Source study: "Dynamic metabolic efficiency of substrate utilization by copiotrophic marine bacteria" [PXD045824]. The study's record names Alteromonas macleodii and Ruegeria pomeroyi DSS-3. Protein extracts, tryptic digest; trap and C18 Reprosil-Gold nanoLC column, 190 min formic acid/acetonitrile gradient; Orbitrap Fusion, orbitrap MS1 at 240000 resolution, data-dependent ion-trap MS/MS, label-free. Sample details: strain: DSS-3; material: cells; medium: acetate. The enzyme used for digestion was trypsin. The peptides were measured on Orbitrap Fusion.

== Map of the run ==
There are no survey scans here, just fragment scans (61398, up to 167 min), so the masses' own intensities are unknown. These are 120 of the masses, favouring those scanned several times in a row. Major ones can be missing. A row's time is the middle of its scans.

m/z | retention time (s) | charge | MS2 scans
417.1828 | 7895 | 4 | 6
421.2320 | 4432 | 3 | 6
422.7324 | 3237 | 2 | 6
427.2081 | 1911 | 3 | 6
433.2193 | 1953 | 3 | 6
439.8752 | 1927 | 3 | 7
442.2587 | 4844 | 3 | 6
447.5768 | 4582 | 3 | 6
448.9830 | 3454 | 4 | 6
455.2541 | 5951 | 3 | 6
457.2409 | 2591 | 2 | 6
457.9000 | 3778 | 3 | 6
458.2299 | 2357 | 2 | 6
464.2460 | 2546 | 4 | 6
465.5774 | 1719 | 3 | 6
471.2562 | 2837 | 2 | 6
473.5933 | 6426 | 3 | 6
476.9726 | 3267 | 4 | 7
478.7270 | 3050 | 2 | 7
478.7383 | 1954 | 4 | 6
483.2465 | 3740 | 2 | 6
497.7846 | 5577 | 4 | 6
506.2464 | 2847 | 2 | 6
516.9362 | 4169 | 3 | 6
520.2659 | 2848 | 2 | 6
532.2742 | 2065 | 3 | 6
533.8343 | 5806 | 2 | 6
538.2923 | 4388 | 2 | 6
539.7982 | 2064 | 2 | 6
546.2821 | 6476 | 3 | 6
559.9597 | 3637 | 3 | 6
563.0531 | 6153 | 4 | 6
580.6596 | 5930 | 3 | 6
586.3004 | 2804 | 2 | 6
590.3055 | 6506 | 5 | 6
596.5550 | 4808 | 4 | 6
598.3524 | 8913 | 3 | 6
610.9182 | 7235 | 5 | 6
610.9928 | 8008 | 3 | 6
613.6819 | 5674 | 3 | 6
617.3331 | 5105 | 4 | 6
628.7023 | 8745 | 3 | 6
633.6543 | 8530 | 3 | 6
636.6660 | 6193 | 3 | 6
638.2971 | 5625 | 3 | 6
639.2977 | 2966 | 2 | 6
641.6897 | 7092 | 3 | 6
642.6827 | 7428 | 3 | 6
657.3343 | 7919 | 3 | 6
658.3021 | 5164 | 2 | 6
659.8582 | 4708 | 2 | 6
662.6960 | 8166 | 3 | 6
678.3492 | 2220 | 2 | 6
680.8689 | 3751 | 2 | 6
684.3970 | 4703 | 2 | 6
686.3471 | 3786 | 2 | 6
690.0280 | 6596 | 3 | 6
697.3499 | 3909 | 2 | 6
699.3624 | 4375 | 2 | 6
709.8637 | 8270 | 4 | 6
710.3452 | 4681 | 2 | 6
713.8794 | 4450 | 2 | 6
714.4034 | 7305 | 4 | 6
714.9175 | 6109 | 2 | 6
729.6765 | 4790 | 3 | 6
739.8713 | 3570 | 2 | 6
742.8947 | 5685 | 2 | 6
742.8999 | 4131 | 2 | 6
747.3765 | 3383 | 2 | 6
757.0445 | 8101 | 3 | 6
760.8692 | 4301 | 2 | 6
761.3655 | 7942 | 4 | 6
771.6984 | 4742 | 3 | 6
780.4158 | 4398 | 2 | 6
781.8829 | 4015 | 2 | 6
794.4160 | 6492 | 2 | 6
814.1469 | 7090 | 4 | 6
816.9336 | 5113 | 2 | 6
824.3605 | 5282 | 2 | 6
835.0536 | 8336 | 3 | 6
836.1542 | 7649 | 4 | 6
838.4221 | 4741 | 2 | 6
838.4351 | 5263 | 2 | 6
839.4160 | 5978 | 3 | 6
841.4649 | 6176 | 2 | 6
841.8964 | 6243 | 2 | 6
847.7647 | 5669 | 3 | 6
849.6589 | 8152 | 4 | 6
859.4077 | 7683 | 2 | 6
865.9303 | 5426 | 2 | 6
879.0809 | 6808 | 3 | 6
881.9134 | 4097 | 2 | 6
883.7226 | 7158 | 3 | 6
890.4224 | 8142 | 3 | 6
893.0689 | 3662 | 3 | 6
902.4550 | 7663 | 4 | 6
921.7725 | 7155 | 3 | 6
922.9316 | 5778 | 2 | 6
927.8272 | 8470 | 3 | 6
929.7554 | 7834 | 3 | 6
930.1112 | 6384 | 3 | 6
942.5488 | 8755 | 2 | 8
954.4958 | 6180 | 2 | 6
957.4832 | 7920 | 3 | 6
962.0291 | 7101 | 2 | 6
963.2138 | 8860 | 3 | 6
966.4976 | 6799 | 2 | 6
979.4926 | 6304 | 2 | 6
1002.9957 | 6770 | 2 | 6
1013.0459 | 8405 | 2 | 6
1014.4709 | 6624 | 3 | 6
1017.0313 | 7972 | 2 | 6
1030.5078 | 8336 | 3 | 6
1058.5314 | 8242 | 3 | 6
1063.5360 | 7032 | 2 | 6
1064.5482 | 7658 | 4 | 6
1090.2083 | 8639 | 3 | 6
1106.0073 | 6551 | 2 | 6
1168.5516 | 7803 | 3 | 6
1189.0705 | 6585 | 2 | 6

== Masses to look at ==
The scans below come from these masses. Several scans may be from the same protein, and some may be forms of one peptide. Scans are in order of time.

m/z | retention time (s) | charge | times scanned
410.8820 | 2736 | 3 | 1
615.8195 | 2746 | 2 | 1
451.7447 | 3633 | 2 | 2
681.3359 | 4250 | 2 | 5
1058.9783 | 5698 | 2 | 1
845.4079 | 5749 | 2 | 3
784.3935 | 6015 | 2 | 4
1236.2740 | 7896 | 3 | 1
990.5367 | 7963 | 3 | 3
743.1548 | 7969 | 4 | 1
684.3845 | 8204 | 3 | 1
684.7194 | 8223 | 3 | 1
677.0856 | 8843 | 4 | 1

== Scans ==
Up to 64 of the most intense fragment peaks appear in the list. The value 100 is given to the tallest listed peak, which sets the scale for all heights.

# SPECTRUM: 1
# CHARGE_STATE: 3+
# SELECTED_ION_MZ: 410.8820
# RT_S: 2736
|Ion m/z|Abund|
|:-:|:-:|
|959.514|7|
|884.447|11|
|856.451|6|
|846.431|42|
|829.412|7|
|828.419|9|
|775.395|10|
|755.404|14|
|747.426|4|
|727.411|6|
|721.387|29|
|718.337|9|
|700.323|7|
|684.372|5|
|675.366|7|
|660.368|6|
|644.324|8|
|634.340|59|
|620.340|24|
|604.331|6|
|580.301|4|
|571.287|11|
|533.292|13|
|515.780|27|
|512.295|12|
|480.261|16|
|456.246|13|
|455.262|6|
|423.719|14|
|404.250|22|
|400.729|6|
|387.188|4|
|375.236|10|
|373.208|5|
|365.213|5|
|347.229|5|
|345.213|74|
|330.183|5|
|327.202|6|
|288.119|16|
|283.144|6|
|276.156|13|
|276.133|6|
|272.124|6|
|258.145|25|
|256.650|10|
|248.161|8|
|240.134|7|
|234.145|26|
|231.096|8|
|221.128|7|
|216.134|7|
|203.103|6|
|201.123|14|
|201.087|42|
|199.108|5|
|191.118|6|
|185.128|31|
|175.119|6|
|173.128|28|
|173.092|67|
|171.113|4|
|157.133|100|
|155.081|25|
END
Match: AEALADRVEEK
Assignment confidence: almost certain, 99%
Protein: Cell division protein ZapA (SPO1867, Q5LSA1)
Assignments: 173.092 -> a(2), 201.087 -> b(2), 846.431 -> y(7), 515.780 -> y(9)++, 258.145 -> y(2)-H2O, 480.261 -> y(8)++, 423.719 -> y(7)++, 456.246 -> b(5), 276.156 -> y(2), 775.395 -> y(6), 828.419 -> y(7)-H2O, 829.412 -> y(7)-NH3, 959.514 -> y(8), 272.124 -> b(3), 660.368 -> y(5), 203.103 -> y(3)++, 580.301 -> y(10)++, 387.188 -> y(3)-H2O
Probably co-isolated: ALTEGLSK/2 at m/z 409.73, with 185.128 -> b(2), 234.145 -> y(2), 347.229 -> y(3), 404.250 -> y(4), 533.292 -> y(5), 634.340 -> y(6), 747.426 -> y(7)

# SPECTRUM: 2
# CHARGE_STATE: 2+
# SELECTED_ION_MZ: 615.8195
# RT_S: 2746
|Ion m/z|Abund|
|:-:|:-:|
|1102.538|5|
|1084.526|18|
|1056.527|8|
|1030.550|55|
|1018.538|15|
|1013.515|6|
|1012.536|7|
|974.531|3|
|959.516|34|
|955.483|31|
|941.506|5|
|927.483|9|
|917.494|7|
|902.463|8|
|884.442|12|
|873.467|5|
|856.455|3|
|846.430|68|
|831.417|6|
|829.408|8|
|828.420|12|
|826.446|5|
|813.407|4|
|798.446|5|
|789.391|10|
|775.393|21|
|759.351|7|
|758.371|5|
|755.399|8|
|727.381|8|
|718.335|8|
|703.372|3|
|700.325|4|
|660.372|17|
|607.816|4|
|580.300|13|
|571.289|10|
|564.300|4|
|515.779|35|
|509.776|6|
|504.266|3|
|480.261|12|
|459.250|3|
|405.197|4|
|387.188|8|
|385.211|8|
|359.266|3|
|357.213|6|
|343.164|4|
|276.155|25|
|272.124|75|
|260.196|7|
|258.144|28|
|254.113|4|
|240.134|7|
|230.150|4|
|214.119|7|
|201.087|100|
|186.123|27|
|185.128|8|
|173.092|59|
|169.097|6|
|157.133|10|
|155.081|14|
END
The same neutral mass as scan 1, in a different charge state and at about the same time. Recurring here: that scan's y(2), y(5), y(6), y(7), y(8), y(8)++, y(9)++ and y(10)++.
Match: AEALADRVEEK
Assignment confidence: almost certain, 99%
Protein: Cell division protein ZapA (SPO1867, Q5LSA1)
Assignments: 201.087 -> b(2), 272.124 -> b(3), 846.430 -> y(7), 173.092 -> a(2), 1030.550 -> y(9), 515.779 -> y(9)++, 959.516 -> y(8), 955.483 -> b(9), 258.144 -> y(2)-H2O, 276.155 -> y(2), 775.393 -> y(6), 1084.526 -> b(10), 660.372 -> y(5), 580.300 -> y(10)++, 480.261 -> y(8)++, 828.420 -> y(7)-H2O, 157.133 -> internal-AL-CO, 927.483 -> a(9), 829.408 -> y(7)-NH3, 1056.527 -> a(10), 185.128 -> internal-AL, 387.188 -> y(3)-H2O, 385.211 -> b(4), 1012.536 -> y(9)-H2O, 357.213 -> a(4), 826.446 -> b(8), 758.371 -> y(6)-NH3, 941.506 -> y(8)-H2O, 798.446 -> a(8), 254.113 -> b(3)-H2O, 405.197 -> y(3), 504.266 -> y(4)

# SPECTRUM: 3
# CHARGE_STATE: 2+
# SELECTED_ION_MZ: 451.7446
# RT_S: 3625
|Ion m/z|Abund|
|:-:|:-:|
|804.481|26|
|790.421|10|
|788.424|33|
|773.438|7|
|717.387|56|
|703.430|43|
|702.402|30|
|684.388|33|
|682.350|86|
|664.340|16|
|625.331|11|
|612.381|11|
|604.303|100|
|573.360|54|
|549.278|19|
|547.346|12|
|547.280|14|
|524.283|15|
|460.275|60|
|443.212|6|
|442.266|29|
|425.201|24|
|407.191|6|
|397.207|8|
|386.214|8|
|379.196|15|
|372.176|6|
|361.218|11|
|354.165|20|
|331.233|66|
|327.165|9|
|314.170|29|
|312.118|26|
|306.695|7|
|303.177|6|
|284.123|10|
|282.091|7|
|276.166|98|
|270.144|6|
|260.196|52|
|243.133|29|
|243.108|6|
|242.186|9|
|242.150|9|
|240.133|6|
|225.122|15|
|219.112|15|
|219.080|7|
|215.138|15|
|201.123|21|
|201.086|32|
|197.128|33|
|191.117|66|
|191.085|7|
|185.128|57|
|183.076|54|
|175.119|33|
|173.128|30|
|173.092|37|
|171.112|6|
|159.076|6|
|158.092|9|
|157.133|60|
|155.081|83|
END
Match: EAELEALK
Assignment confidence: almost certain, 99%
Protein: Cell division protein ZapA (SPO1867, Q5LSA1)
Assignments: 331.233 -> y(3), 460.275 -> y(4), 183.076 -> b(2)-H2O, 573.360 -> y(5), 260.196 -> y(2), 173.092 -> a(2), 684.388 -> y(6)-H2O, 201.086 -> b(2), 702.402 -> y(6), 314.170 -> internal-AEL, 442.266 -> y(4)-H2O, 312.118 -> b(3)-H2O, 425.201 -> b(4)-H2O, 354.165 -> internal-ELE-H2O, 242.186 -> y(2)-H2O, 773.438 -> y(7), 372.176 -> internal-ELE, 443.212 -> b(4)
Probably co-isolated: IAIGGVDTR/2 at m/z 451.26, with 175.119 -> y(1), 185.128 -> b(2), 276.166 -> y(2), 547.280 -> y(5), 604.303 -> y(6), 717.387 -> y(7), 788.424 -> y(8)

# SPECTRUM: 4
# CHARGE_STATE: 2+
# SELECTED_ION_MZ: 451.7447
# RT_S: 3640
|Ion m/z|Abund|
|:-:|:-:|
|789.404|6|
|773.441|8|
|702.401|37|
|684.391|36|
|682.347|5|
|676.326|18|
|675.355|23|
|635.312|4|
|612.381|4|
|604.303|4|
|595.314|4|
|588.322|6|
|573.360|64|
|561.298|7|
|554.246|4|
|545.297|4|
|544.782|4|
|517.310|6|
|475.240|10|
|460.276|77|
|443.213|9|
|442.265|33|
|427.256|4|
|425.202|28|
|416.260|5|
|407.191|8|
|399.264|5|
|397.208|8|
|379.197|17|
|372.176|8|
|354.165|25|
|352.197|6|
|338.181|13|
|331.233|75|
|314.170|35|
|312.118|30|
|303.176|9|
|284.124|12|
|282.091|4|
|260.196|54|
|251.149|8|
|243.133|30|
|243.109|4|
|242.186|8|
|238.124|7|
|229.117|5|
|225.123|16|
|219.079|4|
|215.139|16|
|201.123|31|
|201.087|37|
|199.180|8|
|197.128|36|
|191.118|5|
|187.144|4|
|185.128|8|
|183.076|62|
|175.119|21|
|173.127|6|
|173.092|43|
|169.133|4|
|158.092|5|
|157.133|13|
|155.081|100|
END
Same precursor as scan 3 and at about the same time. Recurring here: that scan's b(2), b(4), y(2), y(3), y(4), y(5), y(6) and y(7).
Match: EAELEALK
Assignment confidence: almost certain, 99%
Protein: Cell division protein ZapA (SPO1867, Q5LSA1)
Assignments: 460.276 -> y(4), 331.233 -> y(3), 573.360 -> y(5), 183.076 -> b(2)-H2O, 260.196 -> y(2), 173.092 -> a(2), 201.087 -> b(2), 702.401 -> y(6), 684.391 -> y(6)-H2O, 314.170 -> internal-AEL, 442.265 -> y(4)-H2O, 243.133 -> internal-EL, 312.118 -> b(3)-H2O, 425.202 -> b(4)-H2O, 354.165 -> internal-ELE-H2O, 225.123 -> internal-EL-H2O, 215.139 -> internal-EL-CO, 157.133 -> internal-AL-CO, 443.213 -> b(4), 185.128 -> internal-AL, 242.186 -> y(2)-H2O, 773.441 -> y(7), 372.176 -> internal-ELE, 554.246 -> b(5)-H2O, 427.256 -> internal-LEAL

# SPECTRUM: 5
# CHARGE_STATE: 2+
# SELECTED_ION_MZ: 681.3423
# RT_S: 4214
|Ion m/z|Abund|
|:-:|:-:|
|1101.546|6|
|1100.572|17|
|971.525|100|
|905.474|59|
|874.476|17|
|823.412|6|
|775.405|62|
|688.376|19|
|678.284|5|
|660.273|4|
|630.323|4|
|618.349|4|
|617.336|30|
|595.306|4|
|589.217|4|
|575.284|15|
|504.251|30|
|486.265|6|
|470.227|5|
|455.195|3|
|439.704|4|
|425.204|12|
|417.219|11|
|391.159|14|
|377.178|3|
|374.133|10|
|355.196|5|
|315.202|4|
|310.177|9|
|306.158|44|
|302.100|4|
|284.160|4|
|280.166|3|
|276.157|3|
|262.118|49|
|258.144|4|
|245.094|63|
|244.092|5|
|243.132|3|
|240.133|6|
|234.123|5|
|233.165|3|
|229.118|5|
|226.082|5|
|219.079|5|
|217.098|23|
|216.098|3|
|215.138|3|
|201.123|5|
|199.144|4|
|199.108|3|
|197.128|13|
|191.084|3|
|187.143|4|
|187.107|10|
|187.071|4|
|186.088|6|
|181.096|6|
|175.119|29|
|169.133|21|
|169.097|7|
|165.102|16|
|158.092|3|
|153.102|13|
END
Match: FNEPVSALSGGQR
Assignment confidence: almost certain, 99%
Protein: Sugar ABC transporter ATP-binding protein (KBY27_04240, A0A9Q3WER3)
Assignments: 971.525 -> y(10), 245.094 -> b(2)-NH3, 775.405 -> y(8), 262.118 -> b(2), 504.251 -> y(5), 617.336 -> y(6), 175.119 -> y(1), 169.133 -> internal-PV-CO, 688.376 -> y(7), 874.476 -> y(9), 1100.572 -> y(11), 391.159 -> b(3), 197.128 -> internal-PV, 417.219 -> y(4), 374.133 -> b(3)-NH3, 187.107 -> internal-VS, 169.097 -> internal-VS-H2O, 240.133 -> internal-VSA-H2O, 486.265 -> y(10)++, 186.088 -> internal-GQ, 244.092 -> internal-NE, 226.082 -> internal-NE-H2O, 355.196 -> internal-PVSA, 234.123 -> a(2), 201.123 -> internal-LS, 284.160 -> internal-PVS, 258.144 -> internal-VSA, 216.098 -> internal-NE-CO, 158.092 -> y(1)-NH3

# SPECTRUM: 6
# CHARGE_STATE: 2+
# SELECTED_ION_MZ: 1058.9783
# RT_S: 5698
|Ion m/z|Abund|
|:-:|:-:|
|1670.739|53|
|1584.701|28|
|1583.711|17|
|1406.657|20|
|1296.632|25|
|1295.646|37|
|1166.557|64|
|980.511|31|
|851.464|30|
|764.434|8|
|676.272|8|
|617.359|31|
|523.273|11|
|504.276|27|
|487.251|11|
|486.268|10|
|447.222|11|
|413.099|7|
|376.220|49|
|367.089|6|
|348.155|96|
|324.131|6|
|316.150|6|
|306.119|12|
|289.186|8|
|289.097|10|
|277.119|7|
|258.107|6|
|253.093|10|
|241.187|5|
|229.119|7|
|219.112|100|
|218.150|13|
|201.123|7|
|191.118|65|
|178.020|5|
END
Match: AFEVSC(cam)QEGEESFLQSAAK
Assignment confidence: almost certain, 99%
Protein: Cell division protein ZapA (SPO1867, Q5LSA1)
Assignments: 219.112 -> b(2), 348.155 -> b(3), 191.118 -> a(2), 1166.557 -> y(11), 1670.739 -> y(15), 376.220 -> y(4), 980.511 -> y(9), 617.359 -> y(6), 851.464 -> y(8), 1584.701 -> y(14) iso1, 504.276 -> y(5), 1406.657 -> y(13)-NH3, 1583.711 -> y(14), 218.150 -> y(2), 487.251 -> y(5)-NH3, 447.222 -> b(4), 289.097 -> internal-C(cam)Q, 486.268 -> y(5)-H2O, 764.434 -> y(7), 676.272 -> b(6)-H2O, 289.186 -> y(3), 201.123 -> y(2)-NH3, 229.119 -> internal-EV, 277.119 -> internal-FE, 258.107 -> internal-QE, 316.150 -> internal-EVS

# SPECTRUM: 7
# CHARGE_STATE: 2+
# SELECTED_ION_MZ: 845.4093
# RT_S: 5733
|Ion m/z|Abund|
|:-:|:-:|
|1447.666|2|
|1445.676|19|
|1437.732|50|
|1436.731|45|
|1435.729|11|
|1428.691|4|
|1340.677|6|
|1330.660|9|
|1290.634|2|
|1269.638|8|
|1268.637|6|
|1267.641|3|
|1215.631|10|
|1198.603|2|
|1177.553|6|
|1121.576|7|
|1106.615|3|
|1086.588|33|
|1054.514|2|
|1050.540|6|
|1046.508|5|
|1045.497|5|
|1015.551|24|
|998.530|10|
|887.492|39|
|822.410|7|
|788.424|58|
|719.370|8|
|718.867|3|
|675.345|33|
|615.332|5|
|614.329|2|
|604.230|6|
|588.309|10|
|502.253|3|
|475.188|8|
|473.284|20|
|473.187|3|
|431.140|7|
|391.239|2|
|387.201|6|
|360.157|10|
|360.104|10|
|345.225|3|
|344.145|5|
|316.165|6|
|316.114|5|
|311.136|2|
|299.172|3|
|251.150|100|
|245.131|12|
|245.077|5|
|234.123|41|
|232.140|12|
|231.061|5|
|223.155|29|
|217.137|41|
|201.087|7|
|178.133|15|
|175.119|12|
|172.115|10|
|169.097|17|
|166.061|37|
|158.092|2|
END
Match: MLDDEAQVLSDQIGR
Assignment confidence: almost certain, 99%
Protein: Cell division protein ZapA (SPO1867, Q5LSA1)
Assignments: 788.424 -> y(7), 217.137 -> a(2), 887.492 -> y(8), 1086.588 -> y(10), 675.345 -> y(6), 1015.551 -> y(9), 473.284 -> y(4), 1445.676 -> y(13), 232.140 -> y(2), 245.131 -> b(2), 175.119 -> y(1), 998.530 -> y(9)-NH3, 588.309 -> y(5), 360.104 -> internal-DDE, 360.157 -> b(3), 1215.631 -> y(11), 1330.660 -> y(12), 475.188 -> b(4), 201.087 -> internal-EA, 431.140 -> internal-DDEA, 604.230 -> b(5), 231.061 -> internal-DD, 245.077 -> internal-DE, 344.145 -> internal-LDD, 316.114 -> internal-DEA, 345.225 -> y(3), 299.172 -> internal-AQV, 473.187 -> internal-LDDE, 1198.603 -> y(11)-NH3, 158.092 -> y(1)-NH3

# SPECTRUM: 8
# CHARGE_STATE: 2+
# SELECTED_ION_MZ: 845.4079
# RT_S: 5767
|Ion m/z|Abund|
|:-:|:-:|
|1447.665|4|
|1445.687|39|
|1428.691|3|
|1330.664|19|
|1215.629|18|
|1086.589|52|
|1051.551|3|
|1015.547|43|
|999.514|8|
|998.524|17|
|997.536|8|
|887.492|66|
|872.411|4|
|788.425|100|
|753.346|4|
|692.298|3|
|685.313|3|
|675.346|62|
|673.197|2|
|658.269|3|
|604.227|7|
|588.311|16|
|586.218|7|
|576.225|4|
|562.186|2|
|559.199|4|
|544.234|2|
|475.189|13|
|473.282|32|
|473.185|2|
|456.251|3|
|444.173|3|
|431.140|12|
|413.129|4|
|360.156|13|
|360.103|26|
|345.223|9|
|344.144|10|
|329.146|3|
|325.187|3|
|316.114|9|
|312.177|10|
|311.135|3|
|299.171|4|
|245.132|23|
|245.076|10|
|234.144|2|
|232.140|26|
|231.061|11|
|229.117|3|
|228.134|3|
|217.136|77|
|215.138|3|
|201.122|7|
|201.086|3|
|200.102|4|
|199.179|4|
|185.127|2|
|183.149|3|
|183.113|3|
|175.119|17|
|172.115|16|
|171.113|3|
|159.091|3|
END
Same precursor as scan 7. Recurring here: that scan's y(6), y(7), y(8), y(9), y(10), y(11), y(12) and y(13).
Match: MLDDEAQVLSDQIGR
Assignment confidence: almost certain, 99%
Protein: Cell division protein ZapA (SPO1867, Q5LSA1)
Assignments: 788.425 -> y(7), 217.136 -> a(2), 887.492 -> y(8), 675.346 -> y(6), 1086.589 -> y(10), 1015.547 -> y(9), 1445.687 -> y(13), 473.282 -> y(4), 360.103 -> internal-DDE, 232.140 -> y(2), 245.132 -> b(2), 1330.664 -> y(12), 1215.629 -> y(11), 175.119 -> y(1), 998.524 -> y(9)-NH3, 588.311 -> y(5), 475.189 -> b(4), 360.156 -> b(3), 431.140 -> internal-DDEA, 231.061 -> internal-DD, 245.076 -> internal-DE, 344.144 -> internal-LDD, 345.223 -> y(3), 316.114 -> internal-DEA, 997.536 -> y(9)-H2O, 604.227 -> b(5), 586.218 -> b(5)-H2O, 201.122 -> internal-LS, 299.171 -> internal-AQV, 200.102 -> internal-AQ, 329.146 -> internal-EAQ, 229.117 -> internal-LD, 201.086 -> internal-EA, 456.251 -> y(4)-NH3, 183.113 -> internal-LS-H2O, 444.173 -> internal-DEAQ, 311.135 -> internal-EAQ-H2O, 171.113 -> internal-IG, 228.134 -> internal-QV, 473.185 -> internal-LDDE

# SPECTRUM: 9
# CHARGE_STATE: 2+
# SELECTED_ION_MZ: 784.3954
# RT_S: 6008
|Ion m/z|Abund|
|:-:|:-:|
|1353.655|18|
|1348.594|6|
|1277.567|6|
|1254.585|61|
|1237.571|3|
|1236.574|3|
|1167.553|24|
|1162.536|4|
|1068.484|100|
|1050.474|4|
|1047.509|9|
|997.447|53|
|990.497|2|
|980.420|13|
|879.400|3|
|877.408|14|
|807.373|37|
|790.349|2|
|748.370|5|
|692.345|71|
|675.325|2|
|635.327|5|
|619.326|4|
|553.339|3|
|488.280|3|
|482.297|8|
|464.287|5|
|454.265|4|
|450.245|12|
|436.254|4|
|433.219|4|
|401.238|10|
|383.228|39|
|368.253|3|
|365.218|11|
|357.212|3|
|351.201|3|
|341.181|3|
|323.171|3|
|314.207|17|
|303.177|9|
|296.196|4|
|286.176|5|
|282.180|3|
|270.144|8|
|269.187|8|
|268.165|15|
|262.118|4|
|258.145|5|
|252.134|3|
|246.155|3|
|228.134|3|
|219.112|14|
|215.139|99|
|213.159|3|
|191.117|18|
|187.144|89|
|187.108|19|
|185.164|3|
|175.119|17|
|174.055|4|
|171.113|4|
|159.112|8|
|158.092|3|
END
Match: unknown

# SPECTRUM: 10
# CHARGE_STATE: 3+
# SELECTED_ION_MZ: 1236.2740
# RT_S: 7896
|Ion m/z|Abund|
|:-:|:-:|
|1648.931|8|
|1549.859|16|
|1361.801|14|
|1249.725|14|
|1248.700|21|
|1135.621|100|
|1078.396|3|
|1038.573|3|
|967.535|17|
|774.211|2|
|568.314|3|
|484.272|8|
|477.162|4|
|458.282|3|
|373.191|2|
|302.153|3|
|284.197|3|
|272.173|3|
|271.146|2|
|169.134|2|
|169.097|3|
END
Match: DLTWHFVSN(deam)HVAEIYTASEQEIIEAM(ox)KLTWK
Assignment confidence: less likely, 30%
Close rivals: DLTWHFVSNHVAEIYTASEQEIIEAM(ox)KLTWK via the M+1 peak (less likely, 10%); DLTWHFVSNHVAEIYTASEQ(deam)EIIEAM(ox)KLTWK (less likely, 5%)
Protein: Pyridoxal-phosphate dependent enzyme (SPOA0145, Q5LL82), if the peptide is right
Assignments, assuming the first: 1135.621 -> y(9), 1248.700 -> y(10), 568.314 -> y(9)++

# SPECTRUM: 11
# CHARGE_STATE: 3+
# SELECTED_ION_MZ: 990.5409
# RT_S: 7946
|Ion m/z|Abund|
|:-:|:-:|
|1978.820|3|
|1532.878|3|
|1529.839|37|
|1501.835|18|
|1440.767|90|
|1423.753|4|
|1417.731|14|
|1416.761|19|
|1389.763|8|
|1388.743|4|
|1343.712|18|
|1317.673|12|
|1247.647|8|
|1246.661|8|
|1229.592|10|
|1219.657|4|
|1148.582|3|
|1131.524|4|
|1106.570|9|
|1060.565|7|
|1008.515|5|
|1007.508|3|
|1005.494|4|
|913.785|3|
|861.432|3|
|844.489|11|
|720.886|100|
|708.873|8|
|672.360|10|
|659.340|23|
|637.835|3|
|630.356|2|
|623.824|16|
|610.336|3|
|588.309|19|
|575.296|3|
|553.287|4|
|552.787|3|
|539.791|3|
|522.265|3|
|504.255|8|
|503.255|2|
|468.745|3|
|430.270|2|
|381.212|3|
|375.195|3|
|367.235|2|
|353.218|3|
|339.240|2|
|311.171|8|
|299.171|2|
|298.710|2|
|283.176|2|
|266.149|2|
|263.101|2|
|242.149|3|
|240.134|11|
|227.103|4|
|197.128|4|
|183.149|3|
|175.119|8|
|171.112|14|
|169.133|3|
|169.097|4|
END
Match: AAPAPEPERVEVAVIPPSVTDTLAELAAR
Assignment confidence: highly likely, 90%
Protein: Cell division protein ZapA (SPO1867, Q5LSA1)
Assignments: 720.886 -> y(14)++, 1440.767 -> y(14), 1529.839 -> b(15), 659.340 -> b(13)++, 1416.761 -> b(14), 1501.835 -> a(15), 1343.712 -> y(13), 623.824 -> b(12)++, 171.112 -> internal-VA, 1317.673 -> b(13), 240.134 -> b(3), 844.489 -> y(8), 672.360 -> y(13)++, 311.171 -> b(4), 175.119 -> y(1), 708.873 -> b(14)++, 1060.565 -> y(10), 227.103 -> internal-PE, 169.097 -> internal-AP, 1388.743 -> a(14), 1423.753 -> y(14)-NH3, 522.265 -> y(10)-NH3++, 381.212 -> internal-PPSV, 430.270 -> y(4), 630.356 -> y(6), 266.149 -> internal-PAP, 283.176 -> a(4)

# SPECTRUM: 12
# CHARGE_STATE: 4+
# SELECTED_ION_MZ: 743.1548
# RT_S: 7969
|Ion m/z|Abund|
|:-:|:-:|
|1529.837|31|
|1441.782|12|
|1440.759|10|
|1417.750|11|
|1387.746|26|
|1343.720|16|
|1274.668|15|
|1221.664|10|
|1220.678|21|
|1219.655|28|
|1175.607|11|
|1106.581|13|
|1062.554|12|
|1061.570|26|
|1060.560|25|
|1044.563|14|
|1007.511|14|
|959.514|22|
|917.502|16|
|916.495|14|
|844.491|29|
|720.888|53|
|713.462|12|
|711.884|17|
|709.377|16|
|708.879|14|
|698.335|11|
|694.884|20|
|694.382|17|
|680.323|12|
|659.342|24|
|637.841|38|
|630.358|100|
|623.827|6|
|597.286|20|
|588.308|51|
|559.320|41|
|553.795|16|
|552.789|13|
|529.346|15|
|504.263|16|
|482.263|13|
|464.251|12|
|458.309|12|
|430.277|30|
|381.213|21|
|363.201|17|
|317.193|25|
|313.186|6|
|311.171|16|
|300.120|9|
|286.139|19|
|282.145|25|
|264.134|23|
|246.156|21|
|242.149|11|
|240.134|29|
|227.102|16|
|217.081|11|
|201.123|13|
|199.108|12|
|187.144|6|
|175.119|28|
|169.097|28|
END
Same neutral mass as scan 11, in a different charge state and at about the same time. Shared peaks include scan 11's y(1), y(4), y(6), y(8), y(10), y(13), y(14) and y(14)++.
Match: AAPAPEPERVEVAVIPPSVTDTLAELAAR
Assignment confidence: almost certain, 98%
Protein: Cell division protein ZapA (SPO1867, Q5LSA1)
Assignments: 630.358 -> y(6), 720.888 -> y(14)++, 559.320 -> y(5), 1529.837 -> b(15), 430.277 -> y(4), 240.134 -> b(3), 844.491 -> y(8), 169.097 -> internal-AP, 175.119 -> y(1), 1061.570 -> y(10) iso1, 317.193 -> y(3), 1060.560 -> y(10), 282.145 -> internal-PPS, 659.342 -> b(13)++, 264.134 -> internal-PPS-H2O, 959.514 -> y(9), 381.213 -> internal-PPSV, 246.156 -> y(2), 597.286 -> internal-PPSVTD, 711.884 -> y(14)-H2O++, 227.102 -> internal-PE, 1343.720 -> y(13), 311.171 -> b(4), 709.377 -> b(14)++ iso1, 708.879 -> b(14)++, 482.263 -> internal-PPSVT, 201.123 -> internal-VT, 199.108 -> internal-PE-CO, 217.081 -> internal-TD, 1440.759 -> y(14), 623.827 -> b(12)++

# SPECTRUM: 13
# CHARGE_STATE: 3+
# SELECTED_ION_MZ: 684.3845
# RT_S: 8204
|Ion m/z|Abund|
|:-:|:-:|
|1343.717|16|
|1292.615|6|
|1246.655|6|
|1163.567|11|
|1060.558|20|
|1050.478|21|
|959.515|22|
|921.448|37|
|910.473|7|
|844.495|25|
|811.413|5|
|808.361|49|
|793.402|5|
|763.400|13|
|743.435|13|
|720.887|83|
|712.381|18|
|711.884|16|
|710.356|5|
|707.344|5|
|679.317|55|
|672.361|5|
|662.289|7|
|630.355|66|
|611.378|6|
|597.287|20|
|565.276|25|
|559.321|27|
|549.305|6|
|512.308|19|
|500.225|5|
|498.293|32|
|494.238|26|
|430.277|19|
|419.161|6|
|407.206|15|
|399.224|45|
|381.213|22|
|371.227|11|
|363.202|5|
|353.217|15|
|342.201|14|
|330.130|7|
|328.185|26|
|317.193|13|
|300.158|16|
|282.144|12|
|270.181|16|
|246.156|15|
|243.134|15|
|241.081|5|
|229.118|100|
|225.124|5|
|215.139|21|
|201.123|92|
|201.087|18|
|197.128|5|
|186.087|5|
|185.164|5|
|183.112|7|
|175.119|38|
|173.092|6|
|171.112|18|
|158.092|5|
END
Relative to scan 12, the neutral mass is about 918.46 Da lighter. The peaks in common include that scan's y(4), y(5), y(6), y(8), y(9), y(10), y(13) and y(14)++. Moved by the same mass: that scan's b(15) to 611.378 (b(6) here).
Match: VEVAVIPPSVTDTLAELAAR
Assignment confidence: almost certain, 99%
Protein: Cell division protein ZapA (SPO1867, Q5LSA1)
Assignments: 229.118 -> b(2), 201.123 -> a(2), 720.887 -> y(14)++, 630.355 -> y(6), 399.224 -> b(4), 175.119 -> y(1), 498.293 -> b(5), 559.321 -> y(5), 328.185 -> b(3), 844.495 -> y(8), 959.515 -> y(9), 381.213 -> b(4)-H2O, 215.139 -> internal-TL, 597.287 -> internal-PPSVTD, 1060.558 -> y(10), 430.277 -> y(4), 171.112 -> internal-VA, 201.087 -> internal-AE, 712.381 -> y(14)-NH3++, 270.181 -> internal-VAV, 1343.717 -> y(13), 711.884 -> y(14)-H2O++, 243.134 -> internal-EL, 246.156 -> y(2), 317.193 -> y(3), 743.435 -> y(7), 282.144 -> internal-PPS, 371.227 -> a(4), 611.378 -> b(6), 173.092 -> internal-AE-CO, 1246.655 -> y(12), 197.128 -> internal-TL-H2O, 225.124 -> internal-EL-H2O, 158.092 -> y(1)-NH3, 672.361 -> y(13)++
Probably co-isolated: DLLSMAEELEIENASTMR/3 at m/z 684.66, with 342.201 -> b(3), 407.206 -> y(3), 494.238 -> y(4), 565.276 -> y(5), 679.317 -> y(6), 808.361 -> y(7), 921.448 -> y(8), 1163.567 -> y(10), 1292.615 -> y(11)

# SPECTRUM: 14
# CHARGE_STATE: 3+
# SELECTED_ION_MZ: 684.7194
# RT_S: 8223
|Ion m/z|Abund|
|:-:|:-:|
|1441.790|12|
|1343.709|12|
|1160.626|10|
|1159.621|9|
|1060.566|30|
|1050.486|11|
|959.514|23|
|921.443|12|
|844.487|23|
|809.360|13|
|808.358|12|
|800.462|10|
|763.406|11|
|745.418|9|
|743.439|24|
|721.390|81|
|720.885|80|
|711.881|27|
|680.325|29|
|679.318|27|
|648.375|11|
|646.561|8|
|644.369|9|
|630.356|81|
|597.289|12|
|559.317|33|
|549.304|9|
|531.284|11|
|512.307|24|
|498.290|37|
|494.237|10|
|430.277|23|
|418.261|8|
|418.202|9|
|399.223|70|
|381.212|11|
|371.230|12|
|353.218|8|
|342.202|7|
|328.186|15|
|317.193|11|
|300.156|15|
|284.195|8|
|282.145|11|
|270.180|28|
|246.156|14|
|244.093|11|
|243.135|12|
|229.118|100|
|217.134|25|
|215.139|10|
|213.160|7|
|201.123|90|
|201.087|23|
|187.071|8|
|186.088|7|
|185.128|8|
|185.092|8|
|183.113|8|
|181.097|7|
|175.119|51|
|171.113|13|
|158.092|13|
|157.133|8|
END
Match: VEVAVIPPSVTDTLAELAAR via the M+1 peak
Assignment confidence: almost certain, 99%
Protein: Cell division protein ZapA (SPO1867, Q5LSA1)
Assignments: 229.118 -> b(2), 201.123 -> a(2), 630.356 -> y(6), 721.390 -> y(14)++ iso1, 720.885 -> y(14)++, 399.223 -> b(4), 175.119 -> y(1), 498.290 -> b(5), 559.317 -> y(5), 1060.566 -> y(10), 270.180 -> internal-VAV, 711.881 -> y(14)-H2O++, 743.439 -> y(7), 201.087 -> internal-AE, 959.514 -> y(9), 844.487 -> y(8), 430.277 -> y(4), 300.156 -> internal-EVA, 328.186 -> b(3), 246.156 -> y(2), 171.113 -> internal-VA, 158.092 -> y(1)-NH3, 1343.709 -> y(13), 243.135 -> internal-EL, 597.289 -> internal-PPSVTD, 371.230 -> a(4), 381.212 -> b(4)-H2O, 317.193 -> y(3), 282.145 -> internal-PPS, 215.139 -> internal-TL, 1160.626 -> y(11) iso1, 1159.621 -> y(11), 157.133 -> internal-LA-CO, 185.092 -> internal-PS, 284.195 -> internal-AVI, 185.128 -> internal-LA, 213.160 -> internal-VI

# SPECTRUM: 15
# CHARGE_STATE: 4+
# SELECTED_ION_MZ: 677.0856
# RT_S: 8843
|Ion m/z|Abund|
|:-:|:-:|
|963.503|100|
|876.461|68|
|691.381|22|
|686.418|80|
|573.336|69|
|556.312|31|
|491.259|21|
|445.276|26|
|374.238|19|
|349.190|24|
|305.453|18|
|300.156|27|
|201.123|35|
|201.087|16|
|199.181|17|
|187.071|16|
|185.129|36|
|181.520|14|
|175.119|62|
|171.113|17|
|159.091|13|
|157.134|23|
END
Match: unknown

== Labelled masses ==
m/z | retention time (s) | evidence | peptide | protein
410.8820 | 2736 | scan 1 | AEALADRVEEK | Cell division protein ZapA (Q5LSA1)
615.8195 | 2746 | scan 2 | AEALADRVEEK | Cell division protein ZapA (Q5LSA1)
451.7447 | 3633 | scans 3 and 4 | EAELEALK | Cell division protein ZapA (Q5LSA1)
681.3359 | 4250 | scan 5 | FNEPVSALSGGQR | Sugar ABC transporter ATP-binding protein (A0A9Q3WER3)
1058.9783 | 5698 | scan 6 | AFEVSC(cam)QEGEESFLQSAAK | Cell division protein ZapA (Q5LSA1)
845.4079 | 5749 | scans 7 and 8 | MLDDEAQVLSDQIGR | Cell division protein ZapA (Q5LSA1)
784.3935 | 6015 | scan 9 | unassigned | -
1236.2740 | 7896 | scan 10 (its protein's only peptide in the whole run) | DLTWHFVSN(deam)HVAEIYTASEQEIIEAM(ox)KLTWK (only a guess) | Pyridoxal-phosphate dependent enzyme (Q5LL82), if the peptide is right (rests on one peptide)
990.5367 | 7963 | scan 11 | AAPAPEPERVEVAVIPPSVTDTLAELAAR | Cell division protein ZapA (Q5LSA1)
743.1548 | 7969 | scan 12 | AAPAPEPERVEVAVIPPSVTDTLAELAAR | Cell division protein ZapA (Q5LSA1)
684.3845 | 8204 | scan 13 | VEVAVIPPSVTDTLAELAAR | Cell division protein ZapA (Q5LSA1)
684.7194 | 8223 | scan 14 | VEVAVIPPSVTDTLAELAAR via the M+1 peak | Cell division protein ZapA (Q5LSA1)
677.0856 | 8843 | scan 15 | unassigned | -

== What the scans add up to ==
- Scans 1, 2, 3, 4, 6, 7, 8, 11, 12, 13 and 14: 6 peptides of Cell division protein ZapA (SPO1867, Q5LSA1). These scans cover residues 12-45 and 81-128 of its 131 residues.